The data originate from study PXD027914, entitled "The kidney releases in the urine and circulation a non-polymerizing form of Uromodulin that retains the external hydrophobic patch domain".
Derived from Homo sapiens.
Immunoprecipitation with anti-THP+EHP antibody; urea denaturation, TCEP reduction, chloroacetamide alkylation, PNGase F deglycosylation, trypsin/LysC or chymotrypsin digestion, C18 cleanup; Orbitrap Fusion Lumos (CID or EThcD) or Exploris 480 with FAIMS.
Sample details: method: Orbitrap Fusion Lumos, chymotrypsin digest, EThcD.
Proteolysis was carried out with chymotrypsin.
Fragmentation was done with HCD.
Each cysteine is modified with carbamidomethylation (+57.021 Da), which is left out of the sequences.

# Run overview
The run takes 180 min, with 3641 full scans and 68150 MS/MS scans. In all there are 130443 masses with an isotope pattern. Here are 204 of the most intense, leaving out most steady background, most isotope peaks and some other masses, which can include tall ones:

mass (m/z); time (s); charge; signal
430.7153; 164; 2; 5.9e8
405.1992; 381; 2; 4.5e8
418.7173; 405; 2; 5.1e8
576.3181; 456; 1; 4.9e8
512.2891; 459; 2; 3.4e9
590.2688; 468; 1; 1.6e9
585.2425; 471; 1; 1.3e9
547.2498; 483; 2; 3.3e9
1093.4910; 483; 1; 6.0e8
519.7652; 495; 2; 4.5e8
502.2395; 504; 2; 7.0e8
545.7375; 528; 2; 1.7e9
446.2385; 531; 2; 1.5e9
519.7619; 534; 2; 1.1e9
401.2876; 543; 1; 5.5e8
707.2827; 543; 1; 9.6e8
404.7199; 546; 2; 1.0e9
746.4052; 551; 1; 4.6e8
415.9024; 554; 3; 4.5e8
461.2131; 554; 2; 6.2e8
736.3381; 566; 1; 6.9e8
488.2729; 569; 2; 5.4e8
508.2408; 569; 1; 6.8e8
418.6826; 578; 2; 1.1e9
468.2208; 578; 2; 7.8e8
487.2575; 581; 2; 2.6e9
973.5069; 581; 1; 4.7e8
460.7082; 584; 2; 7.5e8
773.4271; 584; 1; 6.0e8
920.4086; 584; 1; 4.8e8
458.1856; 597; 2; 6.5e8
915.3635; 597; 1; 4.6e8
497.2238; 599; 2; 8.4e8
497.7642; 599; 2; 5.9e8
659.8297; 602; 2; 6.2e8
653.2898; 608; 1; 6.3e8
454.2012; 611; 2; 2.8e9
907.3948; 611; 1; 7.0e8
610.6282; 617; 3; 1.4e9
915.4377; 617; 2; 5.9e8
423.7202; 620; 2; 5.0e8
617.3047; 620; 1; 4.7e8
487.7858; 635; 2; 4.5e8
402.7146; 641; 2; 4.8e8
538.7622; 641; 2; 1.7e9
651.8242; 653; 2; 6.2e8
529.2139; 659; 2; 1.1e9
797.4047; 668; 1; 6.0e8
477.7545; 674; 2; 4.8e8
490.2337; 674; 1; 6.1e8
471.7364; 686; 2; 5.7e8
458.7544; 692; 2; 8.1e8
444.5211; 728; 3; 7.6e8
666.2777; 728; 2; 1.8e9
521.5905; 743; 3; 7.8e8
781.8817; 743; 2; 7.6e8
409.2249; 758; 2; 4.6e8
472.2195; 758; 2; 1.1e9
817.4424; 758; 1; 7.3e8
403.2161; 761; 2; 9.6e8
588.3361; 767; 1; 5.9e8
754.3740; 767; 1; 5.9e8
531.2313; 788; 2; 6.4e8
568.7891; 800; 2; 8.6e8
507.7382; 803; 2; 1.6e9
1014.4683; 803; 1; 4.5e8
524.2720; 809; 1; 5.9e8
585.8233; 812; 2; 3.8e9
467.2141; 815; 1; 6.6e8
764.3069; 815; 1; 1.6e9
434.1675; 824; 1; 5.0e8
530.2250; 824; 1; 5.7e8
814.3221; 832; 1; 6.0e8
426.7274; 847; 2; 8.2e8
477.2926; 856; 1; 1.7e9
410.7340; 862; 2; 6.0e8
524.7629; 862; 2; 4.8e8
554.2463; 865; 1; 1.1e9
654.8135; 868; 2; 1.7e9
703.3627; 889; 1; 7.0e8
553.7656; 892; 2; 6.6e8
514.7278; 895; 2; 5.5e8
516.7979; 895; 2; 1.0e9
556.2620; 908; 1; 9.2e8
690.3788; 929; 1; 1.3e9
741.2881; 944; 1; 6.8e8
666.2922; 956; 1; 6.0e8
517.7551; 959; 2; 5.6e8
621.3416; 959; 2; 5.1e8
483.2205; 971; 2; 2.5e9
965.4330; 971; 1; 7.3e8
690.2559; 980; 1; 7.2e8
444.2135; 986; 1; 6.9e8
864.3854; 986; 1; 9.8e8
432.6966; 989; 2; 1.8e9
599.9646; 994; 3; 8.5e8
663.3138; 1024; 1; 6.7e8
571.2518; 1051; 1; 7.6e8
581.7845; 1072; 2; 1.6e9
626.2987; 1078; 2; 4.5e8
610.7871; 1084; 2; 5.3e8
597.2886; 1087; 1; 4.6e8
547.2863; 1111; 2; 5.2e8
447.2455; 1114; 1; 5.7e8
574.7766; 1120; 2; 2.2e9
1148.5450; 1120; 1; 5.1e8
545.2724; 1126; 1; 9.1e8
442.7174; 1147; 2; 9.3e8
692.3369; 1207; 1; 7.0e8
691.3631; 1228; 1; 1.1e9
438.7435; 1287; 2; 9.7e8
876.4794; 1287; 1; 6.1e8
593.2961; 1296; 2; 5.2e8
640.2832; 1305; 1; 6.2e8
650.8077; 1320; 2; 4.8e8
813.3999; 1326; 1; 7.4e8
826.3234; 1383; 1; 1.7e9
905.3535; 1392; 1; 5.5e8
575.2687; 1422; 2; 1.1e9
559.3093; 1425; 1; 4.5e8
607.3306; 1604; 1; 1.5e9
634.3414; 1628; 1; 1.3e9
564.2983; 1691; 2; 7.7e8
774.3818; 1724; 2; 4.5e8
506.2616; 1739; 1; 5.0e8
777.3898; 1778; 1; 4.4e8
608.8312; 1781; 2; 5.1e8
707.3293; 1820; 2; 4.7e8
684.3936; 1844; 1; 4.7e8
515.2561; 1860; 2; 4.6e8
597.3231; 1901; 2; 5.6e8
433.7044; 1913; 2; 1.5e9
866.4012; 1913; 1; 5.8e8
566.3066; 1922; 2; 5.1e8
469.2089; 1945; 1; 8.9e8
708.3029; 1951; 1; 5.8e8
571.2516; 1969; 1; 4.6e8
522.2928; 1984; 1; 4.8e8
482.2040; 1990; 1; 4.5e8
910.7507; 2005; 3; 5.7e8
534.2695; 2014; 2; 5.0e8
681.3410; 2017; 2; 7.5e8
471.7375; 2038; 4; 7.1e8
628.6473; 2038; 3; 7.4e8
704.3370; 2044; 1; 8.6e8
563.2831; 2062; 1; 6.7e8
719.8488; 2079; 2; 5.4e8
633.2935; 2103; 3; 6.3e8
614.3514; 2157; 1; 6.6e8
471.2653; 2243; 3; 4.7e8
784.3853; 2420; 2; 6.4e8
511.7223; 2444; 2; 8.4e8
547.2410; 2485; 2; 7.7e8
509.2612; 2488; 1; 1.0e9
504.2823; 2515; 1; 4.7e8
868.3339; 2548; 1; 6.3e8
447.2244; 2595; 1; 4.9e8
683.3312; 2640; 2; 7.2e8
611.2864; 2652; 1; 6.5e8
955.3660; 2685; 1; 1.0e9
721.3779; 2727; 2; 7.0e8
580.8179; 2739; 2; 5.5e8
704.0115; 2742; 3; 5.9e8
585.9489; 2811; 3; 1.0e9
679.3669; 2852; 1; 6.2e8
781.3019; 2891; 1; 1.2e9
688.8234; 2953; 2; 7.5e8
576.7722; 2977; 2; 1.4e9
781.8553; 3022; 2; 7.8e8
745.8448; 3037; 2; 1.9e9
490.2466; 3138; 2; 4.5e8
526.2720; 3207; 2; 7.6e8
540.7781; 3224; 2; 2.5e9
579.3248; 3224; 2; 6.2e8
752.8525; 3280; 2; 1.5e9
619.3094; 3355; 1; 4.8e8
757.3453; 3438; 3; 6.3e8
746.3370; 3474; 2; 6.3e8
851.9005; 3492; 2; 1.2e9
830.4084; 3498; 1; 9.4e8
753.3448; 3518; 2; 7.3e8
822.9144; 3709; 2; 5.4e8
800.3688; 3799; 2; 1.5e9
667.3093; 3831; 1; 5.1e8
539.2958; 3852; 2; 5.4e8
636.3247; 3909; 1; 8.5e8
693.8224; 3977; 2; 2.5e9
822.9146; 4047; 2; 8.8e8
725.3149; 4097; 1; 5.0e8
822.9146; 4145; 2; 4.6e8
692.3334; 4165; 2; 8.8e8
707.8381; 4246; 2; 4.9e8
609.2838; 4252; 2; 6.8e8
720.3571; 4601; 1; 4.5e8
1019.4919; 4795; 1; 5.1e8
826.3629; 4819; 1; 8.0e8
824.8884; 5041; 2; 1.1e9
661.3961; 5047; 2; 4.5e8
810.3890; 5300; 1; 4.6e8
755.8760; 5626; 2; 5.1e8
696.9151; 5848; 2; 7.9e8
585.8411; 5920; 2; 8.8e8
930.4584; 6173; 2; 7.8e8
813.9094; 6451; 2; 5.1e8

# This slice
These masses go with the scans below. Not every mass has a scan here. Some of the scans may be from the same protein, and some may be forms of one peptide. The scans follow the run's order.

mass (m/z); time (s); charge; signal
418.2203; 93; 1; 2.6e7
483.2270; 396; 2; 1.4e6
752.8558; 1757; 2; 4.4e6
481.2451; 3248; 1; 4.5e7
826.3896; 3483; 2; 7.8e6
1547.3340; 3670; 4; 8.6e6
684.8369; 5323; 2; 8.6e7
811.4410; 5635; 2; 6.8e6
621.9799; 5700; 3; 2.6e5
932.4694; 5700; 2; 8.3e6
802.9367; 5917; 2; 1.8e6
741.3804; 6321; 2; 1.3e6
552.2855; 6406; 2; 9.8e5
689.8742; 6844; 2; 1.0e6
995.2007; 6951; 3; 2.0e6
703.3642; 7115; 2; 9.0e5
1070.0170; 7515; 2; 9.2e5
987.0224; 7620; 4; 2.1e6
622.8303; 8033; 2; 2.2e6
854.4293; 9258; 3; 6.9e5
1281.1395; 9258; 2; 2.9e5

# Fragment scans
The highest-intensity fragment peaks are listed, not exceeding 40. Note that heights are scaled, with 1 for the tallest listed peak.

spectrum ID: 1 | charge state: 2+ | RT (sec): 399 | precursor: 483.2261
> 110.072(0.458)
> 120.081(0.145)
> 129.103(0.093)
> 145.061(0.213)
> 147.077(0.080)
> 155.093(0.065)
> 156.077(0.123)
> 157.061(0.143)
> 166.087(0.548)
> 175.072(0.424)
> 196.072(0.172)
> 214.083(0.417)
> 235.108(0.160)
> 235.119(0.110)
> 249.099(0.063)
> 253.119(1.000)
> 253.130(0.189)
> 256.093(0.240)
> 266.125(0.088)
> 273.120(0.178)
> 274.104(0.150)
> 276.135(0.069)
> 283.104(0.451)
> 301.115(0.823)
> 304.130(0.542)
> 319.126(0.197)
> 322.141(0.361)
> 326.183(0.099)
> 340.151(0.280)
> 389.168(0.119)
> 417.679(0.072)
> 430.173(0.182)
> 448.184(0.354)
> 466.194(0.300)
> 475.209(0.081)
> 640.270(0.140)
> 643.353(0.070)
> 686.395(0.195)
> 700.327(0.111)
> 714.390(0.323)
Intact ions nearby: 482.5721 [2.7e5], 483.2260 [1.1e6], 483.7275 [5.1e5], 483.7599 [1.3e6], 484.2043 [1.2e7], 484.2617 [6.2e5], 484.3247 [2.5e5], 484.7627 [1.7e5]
Peak annotations:
| m/z | ion |
|---|---|
| 110.072 | Imm-H |
| 249.099 | b2-NH3 |
| 266.125 | b2 |
| 326.183 | y3 |
| 389.168 | b7^2 |
| 417.679 | b8^2 |
| 640.270 | b6 |
| 700.327 | y7 |
Peptide call: HQSASEHGL
Estimated confidence: 60%
Alternatives: none
Protein: S-formylglutathione hydrolase (ESD, P10768), if the peptide is right

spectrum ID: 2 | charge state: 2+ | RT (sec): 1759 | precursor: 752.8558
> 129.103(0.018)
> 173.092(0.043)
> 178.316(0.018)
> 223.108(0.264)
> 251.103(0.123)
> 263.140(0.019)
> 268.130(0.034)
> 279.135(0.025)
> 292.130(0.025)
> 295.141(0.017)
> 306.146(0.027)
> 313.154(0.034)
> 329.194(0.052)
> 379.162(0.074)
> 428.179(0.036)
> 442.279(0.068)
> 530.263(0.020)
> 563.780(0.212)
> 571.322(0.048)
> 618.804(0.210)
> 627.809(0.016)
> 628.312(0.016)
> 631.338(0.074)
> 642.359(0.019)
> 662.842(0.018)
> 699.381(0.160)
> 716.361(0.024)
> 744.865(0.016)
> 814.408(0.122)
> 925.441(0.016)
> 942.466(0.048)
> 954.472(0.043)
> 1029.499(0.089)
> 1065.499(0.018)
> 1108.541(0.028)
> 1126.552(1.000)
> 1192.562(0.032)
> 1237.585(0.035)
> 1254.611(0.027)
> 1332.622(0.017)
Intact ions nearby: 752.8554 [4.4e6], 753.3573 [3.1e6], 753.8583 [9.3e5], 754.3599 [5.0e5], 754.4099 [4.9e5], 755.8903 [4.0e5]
Peak annotations:
| m/z | ion |
|---|---|
| 173.092 | y2 |
| 223.108 | a2 |
| 251.103 | b2 |
| 292.130 | YQ internal |
| 295.141 | QPS-H2O internal |
| 313.154 | QPS internal |
| 329.194 | y3 |
| 379.162 | b3 |
| 428.179 | PSQD internal |
| 442.279 | y4 |
| 563.780 | y11^2 |
| 571.322 | y5 |
| 618.804 | y12-H2O^2 |
| 627.809 | y12^2 |
| 628.312 | y12^2 M+1 |
| 642.359 | y6 |
| 699.381 | y7 |
| 814.408 | y8 |
| 925.441 | y9-NH3 |
| 942.466 | y9 |
| 1029.499 | y10 |
| 1108.541 | y11-H2O |
| 1126.552 | y11 |
| 1237.585 | y12-NH3 |
| 1254.611 | y12 |
| 1332.622 | b12 |
Peptide call: SYQPSQDGAELRPG
Estimated confidence: 99%
Alternatives: none
Protein: Immunoglobulin superfamily containing leucine-rich repeat protein (ISLR, O14498)

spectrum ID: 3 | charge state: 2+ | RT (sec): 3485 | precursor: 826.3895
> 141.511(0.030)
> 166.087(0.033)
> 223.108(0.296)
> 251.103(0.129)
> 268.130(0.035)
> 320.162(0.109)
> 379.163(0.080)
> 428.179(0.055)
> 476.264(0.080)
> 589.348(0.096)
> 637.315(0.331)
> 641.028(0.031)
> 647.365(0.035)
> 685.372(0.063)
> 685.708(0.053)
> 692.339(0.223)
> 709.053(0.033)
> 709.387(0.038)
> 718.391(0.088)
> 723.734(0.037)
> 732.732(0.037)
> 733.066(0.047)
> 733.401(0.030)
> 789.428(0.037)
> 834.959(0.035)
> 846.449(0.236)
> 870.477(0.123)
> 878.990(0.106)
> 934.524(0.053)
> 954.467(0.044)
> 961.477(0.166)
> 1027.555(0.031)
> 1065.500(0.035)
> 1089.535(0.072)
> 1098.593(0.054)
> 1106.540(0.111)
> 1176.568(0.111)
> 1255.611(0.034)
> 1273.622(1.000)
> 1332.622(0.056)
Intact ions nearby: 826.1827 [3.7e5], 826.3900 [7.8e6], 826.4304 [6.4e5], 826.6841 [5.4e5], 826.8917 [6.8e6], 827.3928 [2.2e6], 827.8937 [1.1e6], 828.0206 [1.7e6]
Compared with scan 2, this peptide measures about 147.07 Da heavier. Recurring here: scan 2's b2, b3 and b12. Moved by the same mass: that scan's y2 to 320.162 (y3 here), y3 to 476.264 (y4 here), y4 to 589.348 (y5 here), y5 to 718.391 (y6 here), y6 to 789.428 (y7 here).
Peak annotations:
| m/z | ion |
|---|---|
| 166.087 | y1 |
| 223.108 | y2 |
| 251.103 | b2 |
| 320.162 | y3 |
| 379.163 | b3 |
| 428.179 | PSQD internal |
| 476.264 | y4 |
| 589.348 | y5 |
| 637.315 | y12^2 |
| 692.339 | y13-H2O^2 |
| 718.391 | y6 |
| 789.428 | y7 |
| 846.449 | y8 |
| 961.477 | y9 |
| 1089.535 | y10 |
| 1176.568 | y11 |
| 1255.611 | y12-H2O |
| 1273.622 | y12 |
| 1332.622 | b12 |
Peptide call: SYQPSQDGAELRPGF
Estimated confidence: 99%
Alternatives: none
Protein: Immunoglobulin superfamily containing leucine-rich repeat protein (ISLR, O14498)

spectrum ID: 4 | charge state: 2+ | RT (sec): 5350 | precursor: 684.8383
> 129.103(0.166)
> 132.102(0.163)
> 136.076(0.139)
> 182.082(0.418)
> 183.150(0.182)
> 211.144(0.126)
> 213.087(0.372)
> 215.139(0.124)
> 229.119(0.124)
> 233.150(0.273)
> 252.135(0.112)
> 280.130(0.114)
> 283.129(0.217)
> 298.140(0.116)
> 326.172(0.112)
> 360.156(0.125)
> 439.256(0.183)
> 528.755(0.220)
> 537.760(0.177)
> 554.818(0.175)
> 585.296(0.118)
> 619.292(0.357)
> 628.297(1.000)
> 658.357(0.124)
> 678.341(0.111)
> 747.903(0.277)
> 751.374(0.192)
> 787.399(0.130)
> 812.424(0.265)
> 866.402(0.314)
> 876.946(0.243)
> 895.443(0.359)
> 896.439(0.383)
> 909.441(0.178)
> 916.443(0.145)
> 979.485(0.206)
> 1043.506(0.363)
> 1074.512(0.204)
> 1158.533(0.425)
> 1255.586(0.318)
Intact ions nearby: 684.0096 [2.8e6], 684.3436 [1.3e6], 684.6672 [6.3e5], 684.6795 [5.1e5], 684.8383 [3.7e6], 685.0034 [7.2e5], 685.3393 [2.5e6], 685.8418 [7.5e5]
Peak annotations:
| m/z | ion |
|---|---|
| 136.076 | Imm-Y |
| 182.082 | y1 |
| 183.150 | a2 |
| 211.144 | b2 |
| 213.087 | PD internal |
| 283.129 | y2 |
| 326.172 | b3 |
| 360.156 | PDF internal |
| 585.296 | b11-H2O^2 |
| 619.292 | y11-H2O^2 |
| 628.297 | y11^2 |
| 658.357 | b6 |
| 896.439 | y8 |
| 1043.506 | y9 |
| 1158.533 | y10 |
| 1255.586 | y11 |
Peptide call: IPDFGKLEEGTY
Estimated confidence: 99%
Alternatives: none
Protein: Immunoglobulin superfamily containing leucine-rich repeat protein (ISLR, O14498)

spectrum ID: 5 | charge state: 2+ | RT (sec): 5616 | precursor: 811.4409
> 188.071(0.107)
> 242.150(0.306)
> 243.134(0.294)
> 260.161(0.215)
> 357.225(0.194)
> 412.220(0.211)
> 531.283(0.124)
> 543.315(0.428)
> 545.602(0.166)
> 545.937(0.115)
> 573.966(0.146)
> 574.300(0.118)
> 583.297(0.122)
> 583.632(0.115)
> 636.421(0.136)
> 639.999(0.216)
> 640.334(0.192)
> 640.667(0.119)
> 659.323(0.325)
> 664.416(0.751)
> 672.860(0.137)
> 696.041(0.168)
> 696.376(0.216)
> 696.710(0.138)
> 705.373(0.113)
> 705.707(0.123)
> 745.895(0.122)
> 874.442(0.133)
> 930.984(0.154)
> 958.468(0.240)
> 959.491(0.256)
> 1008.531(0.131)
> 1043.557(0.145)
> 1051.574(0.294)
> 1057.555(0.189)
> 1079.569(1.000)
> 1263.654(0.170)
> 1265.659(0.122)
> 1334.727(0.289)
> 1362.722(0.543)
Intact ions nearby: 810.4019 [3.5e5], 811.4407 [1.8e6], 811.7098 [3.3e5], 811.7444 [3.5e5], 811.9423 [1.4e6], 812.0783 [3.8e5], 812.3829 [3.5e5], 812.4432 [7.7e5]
Peak annotations:
| m/z | ion |
|---|---|
| 242.150 | y2-H2O |
| 243.134 | y2-NH3 |
| 260.161 | y2 |
| 357.225 | b3 |
| 412.220 | PSVQ internal |
| 531.283 | b10-H2O^2 |
| 543.315 | y5 |
| 636.421 | a6 |
| 664.416 | b6 |
| 672.860 | b13-H2O^2 |
| 745.895 | b14^2 |
| 958.468 | y9 |
| 1008.531 | b9 |
| 1051.574 | a10 |
| 1079.569 | b10 |
| 1263.654 | b12 |
| 1265.659 | y12 |
| 1334.727 | a13 |
| 1362.722 | b13 |
Peptide call: SRLPPLPCSAPSVQL
Estimated confidence: 99%
Alternatives: none
Protein: Immunoglobulin superfamily containing leucine-rich repeat protein (ISLR, O14498)

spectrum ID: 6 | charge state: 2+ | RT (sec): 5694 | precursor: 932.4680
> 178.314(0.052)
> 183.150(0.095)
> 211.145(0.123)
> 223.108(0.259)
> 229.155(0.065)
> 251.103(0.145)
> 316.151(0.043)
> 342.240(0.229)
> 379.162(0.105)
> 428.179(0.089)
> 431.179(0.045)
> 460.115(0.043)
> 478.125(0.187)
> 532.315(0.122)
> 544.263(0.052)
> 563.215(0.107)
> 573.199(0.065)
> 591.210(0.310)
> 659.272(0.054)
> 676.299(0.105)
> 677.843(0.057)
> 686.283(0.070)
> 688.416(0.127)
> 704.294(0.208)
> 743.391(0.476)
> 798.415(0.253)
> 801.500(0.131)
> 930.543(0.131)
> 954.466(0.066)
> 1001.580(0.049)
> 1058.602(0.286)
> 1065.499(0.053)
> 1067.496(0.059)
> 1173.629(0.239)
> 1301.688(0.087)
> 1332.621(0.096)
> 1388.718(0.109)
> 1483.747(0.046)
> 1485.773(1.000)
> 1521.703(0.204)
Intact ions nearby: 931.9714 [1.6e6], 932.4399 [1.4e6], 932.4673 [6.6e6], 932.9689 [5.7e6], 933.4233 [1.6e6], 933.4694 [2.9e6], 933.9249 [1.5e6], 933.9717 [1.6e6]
Against scan 3, the neutral mass is about 212.16 Da heavier. The peaks in common include scan 3's b2, b3 and b12. Moved by the same mass: that scan's y3 to 532.315 (y5 here), y4 to 688.416 (y6 here), y5 to 801.500 (y7 here), y6 to 930.543 (y8 here), y7 to 1001.580 (y9 here).
Peak annotations:
| m/z | ion |
|---|---|
| 223.108 | a2 |
| 251.103 | b2 |
| 379.162 | b3 |
| 428.179 | PSQD internal |
| 532.315 | y5 |
| 688.416 | y6 |
| 743.391 | y14^2 |
| 798.415 | y15-H2O^2 |
| 801.500 | y7 |
| 930.543 | y8 |
| 1001.580 | y9 |
| 1058.602 | y10 |
| 1173.629 | y11 |
| 1301.688 | y12 |
| 1332.621 | b12 |
| 1388.718 | y13 |
| 1485.773 | y14 |
Peptide call: SYQPSQDGAELRPGFVL
Estimated confidence: 99%
Alternatives: none
Protein: Immunoglobulin superfamily containing leucine-rich repeat protein (ISLR, O14498)

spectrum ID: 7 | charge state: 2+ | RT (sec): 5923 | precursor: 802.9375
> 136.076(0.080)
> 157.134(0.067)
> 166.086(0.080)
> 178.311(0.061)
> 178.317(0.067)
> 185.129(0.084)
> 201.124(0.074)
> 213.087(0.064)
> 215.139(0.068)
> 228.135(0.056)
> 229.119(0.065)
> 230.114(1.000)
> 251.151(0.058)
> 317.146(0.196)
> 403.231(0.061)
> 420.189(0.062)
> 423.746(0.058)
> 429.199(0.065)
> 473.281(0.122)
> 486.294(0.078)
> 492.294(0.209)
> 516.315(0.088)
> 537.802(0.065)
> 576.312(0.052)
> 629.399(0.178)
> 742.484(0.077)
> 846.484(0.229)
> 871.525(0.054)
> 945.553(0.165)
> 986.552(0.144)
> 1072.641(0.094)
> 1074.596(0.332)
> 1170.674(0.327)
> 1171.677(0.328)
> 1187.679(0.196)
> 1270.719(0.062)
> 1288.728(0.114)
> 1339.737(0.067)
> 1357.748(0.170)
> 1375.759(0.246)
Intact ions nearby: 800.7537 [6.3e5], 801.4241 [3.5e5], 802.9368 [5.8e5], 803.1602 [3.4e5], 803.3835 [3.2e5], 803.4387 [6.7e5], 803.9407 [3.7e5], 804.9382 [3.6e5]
Peak annotations:
| m/z | ion |
|---|---|
| 201.124 | VE-CO internal |
| 213.087 | y2-NH3 |
| 215.139 | IT internal |
| 229.119 | VE internal |
| 230.114 | y2 |
| 251.151 | b2 |
| 317.146 | y3 |
| 423.746 | b8^2 |
| 473.281 | b9^2 |
| 492.294 | b4 |
| 537.802 | b10^2 |
| 846.484 | b8 |
| 945.553 | b9 |
| 1074.596 | b10 |
| 1187.679 | b11 |
| 1270.719 | b12-H2O |
| 1288.728 | b12 |
| 1357.748 | b13-H2O |
| 1375.759 | b13 |
Peptide call: HIQIPSGIVEITSPN
Estimated confidence: 99%
Alternatives: none
Protein: Immunoglobulin superfamily containing leucine-rich repeat protein (ISLR, O14498)

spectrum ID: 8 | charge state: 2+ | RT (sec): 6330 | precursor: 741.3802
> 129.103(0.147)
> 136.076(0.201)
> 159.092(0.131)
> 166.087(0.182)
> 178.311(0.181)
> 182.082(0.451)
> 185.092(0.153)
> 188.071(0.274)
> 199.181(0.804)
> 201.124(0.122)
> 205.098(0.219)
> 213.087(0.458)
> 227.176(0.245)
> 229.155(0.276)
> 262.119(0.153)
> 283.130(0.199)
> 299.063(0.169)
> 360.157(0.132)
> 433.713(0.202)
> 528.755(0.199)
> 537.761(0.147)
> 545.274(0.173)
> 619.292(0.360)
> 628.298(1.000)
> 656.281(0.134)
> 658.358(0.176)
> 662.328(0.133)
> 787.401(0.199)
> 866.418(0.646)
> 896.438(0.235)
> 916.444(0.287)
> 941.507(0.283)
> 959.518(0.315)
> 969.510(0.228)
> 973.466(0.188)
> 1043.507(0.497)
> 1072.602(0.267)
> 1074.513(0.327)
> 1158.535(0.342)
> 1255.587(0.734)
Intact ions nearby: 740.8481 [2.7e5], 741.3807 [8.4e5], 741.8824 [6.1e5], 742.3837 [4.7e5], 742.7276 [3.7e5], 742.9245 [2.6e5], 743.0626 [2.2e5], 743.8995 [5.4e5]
Relative to scan 4, the neutral mass is about 113.08 Da heavier. The peaks in common include that scan's y1, y2, y8, y9, y10, y11 and y11^2.
Peak annotations:
| m/z | ion |
|---|---|
| 136.076 | Imm-Y |
| 182.082 | y1 |
| 185.092 | PD-CO internal |
| 199.181 | a2 |
| 205.098 | FG internal |
| 213.087 | PD internal |
| 227.176 | b2 |
| 283.130 | y2 |
| 360.157 | PDF internal |
| 545.274 | PDFGK internal |
| 619.292 | y11-H2O^2 |
| 628.298 | y11^2 |
| 658.358 | PDFGKL internal |
| 896.438 | y8 |
| 1043.507 | y9 |
| 1158.535 | y10 |
| 1255.587 | y11 |
Peptide call: LIPDFGKLEEGTY
Estimated confidence: 99%
Alternatives: none
Protein: Immunoglobulin superfamily containing leucine-rich repeat protein (ISLR, O14498)

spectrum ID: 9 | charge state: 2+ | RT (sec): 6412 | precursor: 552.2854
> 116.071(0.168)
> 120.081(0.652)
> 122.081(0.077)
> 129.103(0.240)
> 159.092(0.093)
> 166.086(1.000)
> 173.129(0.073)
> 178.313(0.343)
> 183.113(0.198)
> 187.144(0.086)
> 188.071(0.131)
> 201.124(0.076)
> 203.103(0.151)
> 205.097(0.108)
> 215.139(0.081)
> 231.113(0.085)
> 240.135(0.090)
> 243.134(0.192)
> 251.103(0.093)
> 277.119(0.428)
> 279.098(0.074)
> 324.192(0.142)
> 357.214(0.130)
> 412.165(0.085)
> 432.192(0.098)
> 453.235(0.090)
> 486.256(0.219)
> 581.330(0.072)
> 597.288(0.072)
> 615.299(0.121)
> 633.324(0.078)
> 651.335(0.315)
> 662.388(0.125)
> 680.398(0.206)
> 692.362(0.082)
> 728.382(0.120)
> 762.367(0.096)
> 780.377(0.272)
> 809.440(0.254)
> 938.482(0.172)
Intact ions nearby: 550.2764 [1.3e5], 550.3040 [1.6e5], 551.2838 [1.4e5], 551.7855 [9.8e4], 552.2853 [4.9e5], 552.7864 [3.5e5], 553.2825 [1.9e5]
Peak annotations:
| m/z | ion |
|---|---|
| 120.081 | Imm-F |
| 166.086 | y1 |
| 183.113 | a2 |
| 215.139 | LE-CO internal |
| 243.134 | LE internal |
| 277.119 | y2-H2O |
| 324.192 | b3 |
| 357.214 | EKV internal |
| 453.235 | b4 |
| 486.256 | EKVE internal |
| 581.330 | b5 |
| 633.324 | y5-H2O |
| 651.335 | y5 |
| 662.388 | b6-H2O |
| 680.398 | b6 |
| 762.367 | y6-H2O |
| 780.377 | y6 |
| 809.440 | b7 |
| 938.482 | b8 |
Peptide call: (pyro)-QVLEKVEEF
Estimated confidence: 99%
Alternatives: none
Protein: Keratin, type II cytoskeletal 80 (KRT80, Q6KB66) (or a close relative), a common contaminant

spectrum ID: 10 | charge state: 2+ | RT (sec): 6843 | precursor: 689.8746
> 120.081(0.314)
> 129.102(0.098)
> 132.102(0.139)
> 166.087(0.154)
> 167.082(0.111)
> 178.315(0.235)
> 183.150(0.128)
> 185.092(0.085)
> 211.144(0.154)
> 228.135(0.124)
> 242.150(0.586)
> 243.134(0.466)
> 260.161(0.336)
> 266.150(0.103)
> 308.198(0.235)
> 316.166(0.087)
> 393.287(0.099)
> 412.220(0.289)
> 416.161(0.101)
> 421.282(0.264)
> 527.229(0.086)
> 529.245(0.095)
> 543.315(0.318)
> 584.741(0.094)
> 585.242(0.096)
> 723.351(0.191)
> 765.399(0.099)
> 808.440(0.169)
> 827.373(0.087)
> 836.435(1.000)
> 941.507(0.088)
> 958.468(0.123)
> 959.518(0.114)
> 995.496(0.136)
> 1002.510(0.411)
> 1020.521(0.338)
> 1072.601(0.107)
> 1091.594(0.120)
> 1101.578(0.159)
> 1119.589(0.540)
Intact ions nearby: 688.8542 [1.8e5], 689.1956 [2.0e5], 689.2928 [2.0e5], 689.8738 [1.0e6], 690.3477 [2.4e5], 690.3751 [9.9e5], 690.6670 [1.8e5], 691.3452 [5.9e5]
Against scan 5, this peptide measures about 243.13 Da lighter. The peaks in common include scan 5's y2, y5 and y9. Moved by the same mass: scan 5's b6 to 421.282 (b4 here), b9 to 765.399 (b7 here), b10 to 836.435 (b8 here), b12 to 1020.521 (b10 here), b13 to 1119.589 (b11 here).
Peak annotations:
| m/z | ion |
|---|---|
| 132.102 | y1 |
| 167.082 | PS-H2O internal |
| 183.150 | a2 |
| 185.092 | PS internal |
| 211.144 | b2 |
| 228.135 | VQ internal |
| 242.150 | y2-H2O |
| 243.134 | y2-NH3 |
| 260.161 | y2 |
| 308.198 | b3 |
| 393.287 | a4 |
| 412.220 | PSVQ internal |
| 416.161 | PCSA internal |
| 421.282 | b4 |
| 543.315 | y5 |
| 765.399 | b7 |
| 808.440 | a8 |
| 836.435 | b8 |
| 958.468 | y9 |
| 1002.510 | b10-H2O |
| 1020.521 | b10 |
| 1091.594 | a11 |
| 1101.578 | b11-H2O |
| 1119.589 | b11 |
Peptide call: LPPLPCSAPSVQL
Estimated confidence: 99%
Alternatives: none
Protein: Immunoglobulin superfamily containing leucine-rich repeat protein (ISLR, O14498)

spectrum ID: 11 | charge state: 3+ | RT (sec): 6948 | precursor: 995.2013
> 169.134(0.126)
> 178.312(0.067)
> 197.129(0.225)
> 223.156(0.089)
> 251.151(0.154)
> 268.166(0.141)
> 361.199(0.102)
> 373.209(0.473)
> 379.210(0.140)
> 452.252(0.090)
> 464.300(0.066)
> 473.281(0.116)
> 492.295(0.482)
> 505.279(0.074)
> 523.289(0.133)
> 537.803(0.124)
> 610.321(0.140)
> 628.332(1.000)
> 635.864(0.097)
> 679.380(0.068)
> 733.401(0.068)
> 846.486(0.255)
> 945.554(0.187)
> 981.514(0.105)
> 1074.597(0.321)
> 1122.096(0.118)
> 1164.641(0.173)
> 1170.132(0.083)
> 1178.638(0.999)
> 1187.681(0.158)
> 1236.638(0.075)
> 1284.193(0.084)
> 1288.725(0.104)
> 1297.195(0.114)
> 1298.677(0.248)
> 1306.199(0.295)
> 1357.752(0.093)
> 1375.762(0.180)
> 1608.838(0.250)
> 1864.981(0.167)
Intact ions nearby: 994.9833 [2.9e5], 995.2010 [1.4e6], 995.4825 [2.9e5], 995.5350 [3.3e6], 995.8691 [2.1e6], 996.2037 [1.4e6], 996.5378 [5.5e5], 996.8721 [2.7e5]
Against scan 7, the neutral mass is about 1378.72 Da heavier. The peaks in common include scan 7's b8, b9, b9^2, b10, b10^2, b11, b12 and b13. Moved by the same mass: that scan's y2 to 1608.838 (y17 here).
Peak annotations:
| m/z | ion |
|---|---|
| 169.134 | PV-CO internal |
| 197.129 | PV internal |
| 223.156 | a2 |
| 251.151 | b2 |
| 268.166 | LPG internal |
| 361.199 | b3-H2O |
| 373.209 | y4 |
| 379.210 | b3 |
| 452.252 | PGTPV internal |
| 464.300 | a4 |
| 473.281 | b9^2 |
| 492.295 | b4 |
| 523.289 | PGTPVA internal |
| 537.803 | b10^2 |
| 610.321 | y7-H2O |
| 628.332 | y7 |
| 635.864 | b12-H2O^2 |
| 679.380 | b13-H2O^2 |
| 733.401 | b7 |
| 846.486 | b8 |
| 945.554 | b9 |
| 1074.597 | b10 |
| 1122.096 | b22^2 |
| 1170.132 | b23-NH3^2 |
| 1178.638 | b23^2 |
| 1187.681 | b11 |
| 1288.725 | b12 |
| 1297.195 | b26-H2O^2 |
| 1298.677 | y14 |
| 1306.199 | b26^2 |
| 1357.752 | b13-H2O |
| 1375.762 | b13 |
| 1608.838 | y17 |
Peptide call: HIQIPSGIVEITSPNVGTDGRALPGTPVAS
Estimated confidence: 90%
Alternatives: none
Protein: Immunoglobulin superfamily containing leucine-rich repeat protein (ISLR, O14498)

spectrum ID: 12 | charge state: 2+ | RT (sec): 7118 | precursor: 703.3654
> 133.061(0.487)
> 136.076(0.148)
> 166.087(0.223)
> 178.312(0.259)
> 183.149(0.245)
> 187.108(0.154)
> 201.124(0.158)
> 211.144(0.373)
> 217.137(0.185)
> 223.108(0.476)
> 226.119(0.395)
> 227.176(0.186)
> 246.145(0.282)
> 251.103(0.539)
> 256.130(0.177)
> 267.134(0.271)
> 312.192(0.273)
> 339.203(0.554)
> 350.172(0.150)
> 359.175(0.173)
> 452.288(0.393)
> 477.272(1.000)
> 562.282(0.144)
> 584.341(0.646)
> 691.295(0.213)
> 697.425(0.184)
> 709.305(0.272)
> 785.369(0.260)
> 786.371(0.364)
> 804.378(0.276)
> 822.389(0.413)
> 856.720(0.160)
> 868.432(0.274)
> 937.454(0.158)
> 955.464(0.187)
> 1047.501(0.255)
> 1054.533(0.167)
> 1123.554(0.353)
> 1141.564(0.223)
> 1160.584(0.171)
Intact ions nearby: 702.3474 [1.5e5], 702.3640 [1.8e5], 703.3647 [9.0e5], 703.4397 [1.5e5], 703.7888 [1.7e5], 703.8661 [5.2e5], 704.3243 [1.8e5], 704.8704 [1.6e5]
Peak annotations:
| m/z | ion |
|---|---|
| 133.061 | y1 |
| 136.076 | Imm-Y |
| 223.108 | a2 |
| 246.145 | y2 |
| 251.103 | b2 |
| 339.203 | LPQ internal |
| 350.172 | b3 |
| 452.288 | LPQL internal |
| 584.341 | y5 |
| 691.295 | b6-H2O |
| 697.425 | y6 |
| 709.305 | b6 |
| 804.378 | b7-H2O |
| 822.389 | b7 |
| 1047.501 | b9 |
| 1160.584 | b10 |
Peptide call: SYVTEELPQLIN
Estimated confidence: 99%
Alternatives: none
Protein: S-formylglutathione hydrolase (ESD, P10768)

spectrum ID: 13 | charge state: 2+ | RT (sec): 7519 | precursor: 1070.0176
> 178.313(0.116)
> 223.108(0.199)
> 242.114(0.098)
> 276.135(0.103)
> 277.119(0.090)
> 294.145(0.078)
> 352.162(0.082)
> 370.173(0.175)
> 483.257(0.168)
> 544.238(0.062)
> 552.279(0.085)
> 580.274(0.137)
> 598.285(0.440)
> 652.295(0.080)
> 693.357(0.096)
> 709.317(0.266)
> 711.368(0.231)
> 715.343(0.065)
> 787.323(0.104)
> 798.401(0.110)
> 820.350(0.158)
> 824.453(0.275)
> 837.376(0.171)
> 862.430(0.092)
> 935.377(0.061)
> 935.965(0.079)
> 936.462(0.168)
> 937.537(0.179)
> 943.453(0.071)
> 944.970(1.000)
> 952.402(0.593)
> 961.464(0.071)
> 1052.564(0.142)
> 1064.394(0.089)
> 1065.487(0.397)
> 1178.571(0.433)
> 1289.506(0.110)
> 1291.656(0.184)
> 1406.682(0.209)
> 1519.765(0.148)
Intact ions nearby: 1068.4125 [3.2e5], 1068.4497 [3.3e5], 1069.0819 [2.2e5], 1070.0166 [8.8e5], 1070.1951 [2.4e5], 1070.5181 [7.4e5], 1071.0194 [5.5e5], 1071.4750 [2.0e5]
Peak annotations:
| m/z | ion |
|---|---|
| 223.108 | a2 |
| 242.114 | PGS internal |
| 276.135 | y2-H2O |
| 277.119 | y2-NH3 |
| 294.145 | y2 |
| 370.173 | PGSQ internal |
| 483.257 | PGSQL internal |
| 598.285 | PGSQLD internal |
| 652.295 | y5 |
| 709.317 | y6 |
| 715.343 | b7-H2O |
| 820.350 | y7-NH3 |
| 837.376 | y7 |
| 935.377 | y8-NH3 |
| 935.965 | y17-H2O^2 |
| 936.462 | y17-NH3^2 |
| 943.453 | b9-H2O |
| 944.970 | y17^2 |
| 952.402 | y8 |
| 961.464 | b9 |
| 1065.487 | y9 |
| 1178.571 | y10 |
| 1291.656 | y11 |
| 1406.682 | y12 |
| 1519.765 | y13 |
Peptide call: SYPGSQLDILIDQGKDDQF
Estimated confidence: 99%
Alternatives: none
Protein: S-formylglutathione hydrolase (ESD, P10768)

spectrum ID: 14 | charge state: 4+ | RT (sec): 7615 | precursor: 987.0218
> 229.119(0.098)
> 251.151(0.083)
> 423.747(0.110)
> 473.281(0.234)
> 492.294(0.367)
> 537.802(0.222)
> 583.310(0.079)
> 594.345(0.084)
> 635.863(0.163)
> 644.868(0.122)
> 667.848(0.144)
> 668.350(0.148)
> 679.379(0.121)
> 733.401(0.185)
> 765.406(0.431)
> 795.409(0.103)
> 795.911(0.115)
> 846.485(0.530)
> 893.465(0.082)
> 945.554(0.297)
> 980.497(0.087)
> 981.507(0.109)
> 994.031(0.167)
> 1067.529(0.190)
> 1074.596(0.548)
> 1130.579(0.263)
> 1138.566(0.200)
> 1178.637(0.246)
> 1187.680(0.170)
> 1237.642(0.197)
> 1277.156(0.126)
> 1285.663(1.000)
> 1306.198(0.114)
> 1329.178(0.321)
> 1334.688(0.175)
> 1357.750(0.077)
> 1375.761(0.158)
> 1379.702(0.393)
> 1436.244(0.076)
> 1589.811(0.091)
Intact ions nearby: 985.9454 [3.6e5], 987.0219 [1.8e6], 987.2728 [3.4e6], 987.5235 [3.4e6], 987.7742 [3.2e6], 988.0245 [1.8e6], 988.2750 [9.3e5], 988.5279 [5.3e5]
Compared with scan 11, the neutral mass is about 961.48 Da heavier. Shared peaks include that scan's b9, b9^2, b10, b10^2, b11, b13, b23^2 and b26^2. Shifted by that mass: that scan's y4 to 1334.688 (y12 here), y7 to 1589.811 (y15 here).
Peak annotations:
| m/z | ion |
|---|---|
| 229.119 | VE internal |
| 251.151 | b2 |
| 423.747 | b8^2 |
| 473.281 | b9^2 |
| 492.294 | b4 |
| 537.802 | b10^2 |
| 583.310 | PSGIVE internal |
| 594.345 | b11^2 |
| 635.863 | b12-H2O^2 |
| 644.868 | b12^2 |
| 667.848 | y12^2 |
| 668.350 | y5 |
| 679.379 | b13-H2O^2 |
| 733.401 | b7 |
| 765.406 | y6 |
| 795.409 | y15^2 |
| 795.911 | y15^2 M+1 |
| 846.485 | b8 |
| 893.465 | y7 |
| 945.554 | b9 |
| 980.497 | y8 |
| 994.031 | y19^2 |
| 1067.529 | y9 |
| 1074.596 | b10 |
| 1130.579 | y22^2 |
| 1138.566 | y10 |
| 1178.637 | b23^2 |
| 1187.680 | b11 |
| 1237.642 | y11 |
| 1277.156 | y25-NH3^2 |
| 1285.663 | y25^2 |
| 1306.198 | b26^2 |
| 1329.178 | y26^2 |
| 1334.688 | y12 |
| 1357.750 | b13-H2O |
| 1375.761 | b13 |
| 1379.702 | y27^2 |
| 1436.244 | y28^2 |
| 1589.811 | y15 |
Peptide call: HIQIPSGIVEITSPNVGTDGRALPGTPVASSQPRFQAF
Estimated confidence: 99%
Alternatives: none
Protein: Immunoglobulin superfamily containing leucine-rich repeat protein (ISLR, O14498)

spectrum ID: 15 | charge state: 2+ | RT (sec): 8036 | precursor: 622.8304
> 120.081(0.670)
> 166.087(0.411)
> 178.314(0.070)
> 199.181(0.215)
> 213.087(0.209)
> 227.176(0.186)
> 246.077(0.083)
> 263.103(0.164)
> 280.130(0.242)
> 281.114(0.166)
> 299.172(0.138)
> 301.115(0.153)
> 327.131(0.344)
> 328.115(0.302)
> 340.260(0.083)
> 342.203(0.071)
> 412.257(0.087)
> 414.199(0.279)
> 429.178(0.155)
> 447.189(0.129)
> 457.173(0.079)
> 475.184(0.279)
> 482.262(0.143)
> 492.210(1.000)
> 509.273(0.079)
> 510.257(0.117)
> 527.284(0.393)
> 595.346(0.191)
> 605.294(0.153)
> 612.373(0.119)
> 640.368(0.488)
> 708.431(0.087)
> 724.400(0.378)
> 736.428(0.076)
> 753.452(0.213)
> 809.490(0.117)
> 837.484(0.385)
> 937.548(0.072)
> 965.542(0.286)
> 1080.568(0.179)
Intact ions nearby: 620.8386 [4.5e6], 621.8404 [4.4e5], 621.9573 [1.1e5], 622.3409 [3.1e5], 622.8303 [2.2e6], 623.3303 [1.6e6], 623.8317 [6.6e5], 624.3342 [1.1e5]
Peak annotations:
| m/z | ion |
|---|---|
| 120.081 | Imm-F |
| 166.087 | y1 |
| 199.181 | a2 |
| 213.087 | PD internal |
| 227.176 | b2 |
| 263.103 | y2-NH3 |
| 280.130 | y2 |
| 299.172 | GQL internal |
| 301.115 | DGQ internal |
| 327.131 | PDN internal |
| 342.203 | b3 |
| 412.257 | GQLL internal |
| 414.199 | LDGQ internal |
| 475.184 | y4-NH3 |
| 492.210 | y4 |
| 509.273 | b5-H2O |
| 510.257 | b5-NH3 |
| 527.284 | b5 |
| 605.294 | y5 |
| 612.373 | a6 |
| 640.368 | b6 |
| 736.428 | b7-NH3 |
| 753.452 | b7 |
Peptide call: LLDGQLLPDNF
Estimated confidence: 99%
Alternatives: none
Protein: S-formylglutathione hydrolase (ESD, P10768)

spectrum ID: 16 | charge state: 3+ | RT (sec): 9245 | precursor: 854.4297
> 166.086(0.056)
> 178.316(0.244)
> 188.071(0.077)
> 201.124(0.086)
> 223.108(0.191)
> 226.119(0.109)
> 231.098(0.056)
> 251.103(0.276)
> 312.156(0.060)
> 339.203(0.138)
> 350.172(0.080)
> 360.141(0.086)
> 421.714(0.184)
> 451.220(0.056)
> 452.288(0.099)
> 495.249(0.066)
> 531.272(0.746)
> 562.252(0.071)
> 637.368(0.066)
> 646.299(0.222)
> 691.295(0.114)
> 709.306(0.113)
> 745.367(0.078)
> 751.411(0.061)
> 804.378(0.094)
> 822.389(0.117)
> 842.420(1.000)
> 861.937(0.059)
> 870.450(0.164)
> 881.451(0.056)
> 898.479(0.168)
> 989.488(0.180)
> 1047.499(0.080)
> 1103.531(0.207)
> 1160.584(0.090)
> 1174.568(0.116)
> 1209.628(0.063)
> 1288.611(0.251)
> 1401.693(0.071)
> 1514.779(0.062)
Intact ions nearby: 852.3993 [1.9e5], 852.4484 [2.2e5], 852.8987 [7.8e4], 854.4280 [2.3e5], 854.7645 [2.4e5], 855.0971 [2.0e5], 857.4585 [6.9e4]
Against scan 12, the neutral mass is about 1155.55 Da heavier. The peaks in common include that scan's b2, b3, b6, b7, b9 and b10. Shifted by that mass: that scan's y1 to 1288.611 (y11 here), y2 to 1401.693 (y12 here).
Peak annotations:
| m/z | ion |
|---|---|
| 201.124 | VT internal |
| 223.108 | a2 |
| 226.119 | PQ internal |
| 231.098 | TE internal |
| 251.103 | b2 |
| 312.156 | PVD internal |
| 339.203 | LPQ internal |
| 350.172 | b3 |
| 360.141 | TEE internal |
| 421.714 | y7^2 |
| 451.220 | b4 |
| 452.288 | LPQL internal |
| 495.249 | y8^2 |
| 531.272 | y4 |
| 562.252 | b5-H2O |
| 637.368 | PQLINA internal |
| 646.299 | y5 |
| 691.295 | b6-H2O |
| 709.306 | b6 |
| 745.367 | y6 |
| 804.378 | b7-H2O |
| 822.389 | b7 |
| 842.420 | y7 |
| 861.937 | y15-NH3^2 |
| 870.450 | y15^2 |
| 989.488 | y8 |
| 1047.499 | b9 |
| 1103.531 | y9 |
| 1160.584 | b10 |
| 1174.568 | y10 |
| 1288.611 | y11 |
| 1401.693 | y12 |
| 1514.779 | y13 |
Peptide call: SYVTEELPQLINANFPVDPQRM
Estimated confidence: 99%
Alternatives: none
Protein: S-formylglutathione hydrolase (ESD, P10768)

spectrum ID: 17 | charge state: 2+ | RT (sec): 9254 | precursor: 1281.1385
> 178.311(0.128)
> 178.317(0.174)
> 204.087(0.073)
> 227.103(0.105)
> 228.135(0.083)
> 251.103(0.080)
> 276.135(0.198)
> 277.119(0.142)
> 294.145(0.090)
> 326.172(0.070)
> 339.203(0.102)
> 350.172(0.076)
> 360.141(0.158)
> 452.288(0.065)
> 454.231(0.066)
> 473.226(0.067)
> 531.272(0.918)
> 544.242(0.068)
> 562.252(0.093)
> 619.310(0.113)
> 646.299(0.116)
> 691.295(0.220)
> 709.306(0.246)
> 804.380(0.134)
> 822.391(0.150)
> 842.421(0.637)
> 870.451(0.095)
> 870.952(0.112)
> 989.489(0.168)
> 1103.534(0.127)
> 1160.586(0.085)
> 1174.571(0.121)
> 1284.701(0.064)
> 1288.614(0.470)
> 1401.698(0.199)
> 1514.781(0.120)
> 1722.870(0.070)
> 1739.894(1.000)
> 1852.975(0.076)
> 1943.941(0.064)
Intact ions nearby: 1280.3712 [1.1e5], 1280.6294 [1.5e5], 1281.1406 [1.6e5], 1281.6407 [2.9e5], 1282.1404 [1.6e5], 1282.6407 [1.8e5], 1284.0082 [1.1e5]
The same neutral mass as scan 16, at another charge and at about the same time. Shared peaks include scan 16's y7, y8, y9, y10, y11, y12, y13 and y15^2.
Peak annotations:
| m/z | ion |
|---|---|
| 228.135 | IN internal |
| 251.103 | b2 |
| 339.203 | LPQ internal |
| 350.172 | b3 |
| 360.141 | TEE internal |
| 452.288 | LPQL internal |
| 473.226 | TEEL internal |
| 531.272 | y4 |
| 562.252 | b5-H2O |
| 646.299 | y5 |
| 691.295 | b6-H2O |
| 709.306 | b6 |
| 804.380 | b7-H2O |
| 822.391 | b7 |
| 842.421 | y7 |
| 870.451 | y15^2 |
| 870.952 | y15^2 M+1 |
| 989.489 | y8 |
| 1103.534 | y9 |
| 1160.586 | b10 |
| 1174.571 | y10 |
| 1288.614 | y11 |
| 1401.698 | y12 |
| 1514.781 | y13 |
| 1722.870 | y15-NH3 |
| 1739.894 | y15 |
| 1852.975 | y16 |
Peptide call: SYVTEELPQLINANFPVDPQRM
Estimated confidence: 99%
Alternatives: none
Protein: S-formylglutathione hydrolase (ESD, P10768)

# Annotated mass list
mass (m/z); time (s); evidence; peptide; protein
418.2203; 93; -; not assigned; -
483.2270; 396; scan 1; HQSASEHGL (uncertain); ESD, if the peptide is right
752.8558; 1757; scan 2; SYQPSQDGAELRPG; ISLR
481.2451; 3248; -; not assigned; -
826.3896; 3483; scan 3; SYQPSQDGAELRPGF; ISLR
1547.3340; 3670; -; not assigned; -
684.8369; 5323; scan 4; IPDFGKLEEGTY; ISLR
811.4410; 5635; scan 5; SRLPPLPCSAPSVQL; ISLR
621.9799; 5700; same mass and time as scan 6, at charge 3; SYQPSQDGAELRPGFVL; ISLR
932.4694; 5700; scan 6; SYQPSQDGAELRPGFVL; ISLR
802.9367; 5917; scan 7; HIQIPSGIVEITSPN; ISLR
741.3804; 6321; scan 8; LIPDFGKLEEGTY; ISLR
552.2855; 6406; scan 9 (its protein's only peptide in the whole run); (pyro)-QVLEKVEEF; KRT80 (or a close relative), a contaminant (rests on one peptide)
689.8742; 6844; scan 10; LPPLPCSAPSVQL; ISLR
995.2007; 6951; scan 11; HIQIPSGIVEITSPNVGTDGRALPGTPVAS; ISLR
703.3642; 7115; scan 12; SYVTEELPQLIN; ESD
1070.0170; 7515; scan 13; SYPGSQLDILIDQGKDDQF; ESD
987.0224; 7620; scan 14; HIQIPSGIVEITSPNVGTDGRALPGTPVASSQPRFQAF; ISLR
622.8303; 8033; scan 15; LLDGQLLPDNF; ESD
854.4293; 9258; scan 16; SYVTEELPQLINANFPVDPQRM; ESD
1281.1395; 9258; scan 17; SYVTEELPQLINANFPVDPQRM; ESD

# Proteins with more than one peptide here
- Scans 2, 3, 4, 5, 6, 7, 8, 10, 11 and 14: 10 peptides of Immunoglobulin superfamily containing leucine-rich repeat protein (ISLR, O14498). These scans cover residues 222-253, 270-307 and 313-325 of its 428 residues.
- Scans 12, 13, 15, 16 and 17: 4 peptides of S-formylglutathione hydrolase (ESD, P10768). These scans cover residues 122-143 and 210-239 of its 282 residues. Scan 1 may belong here too.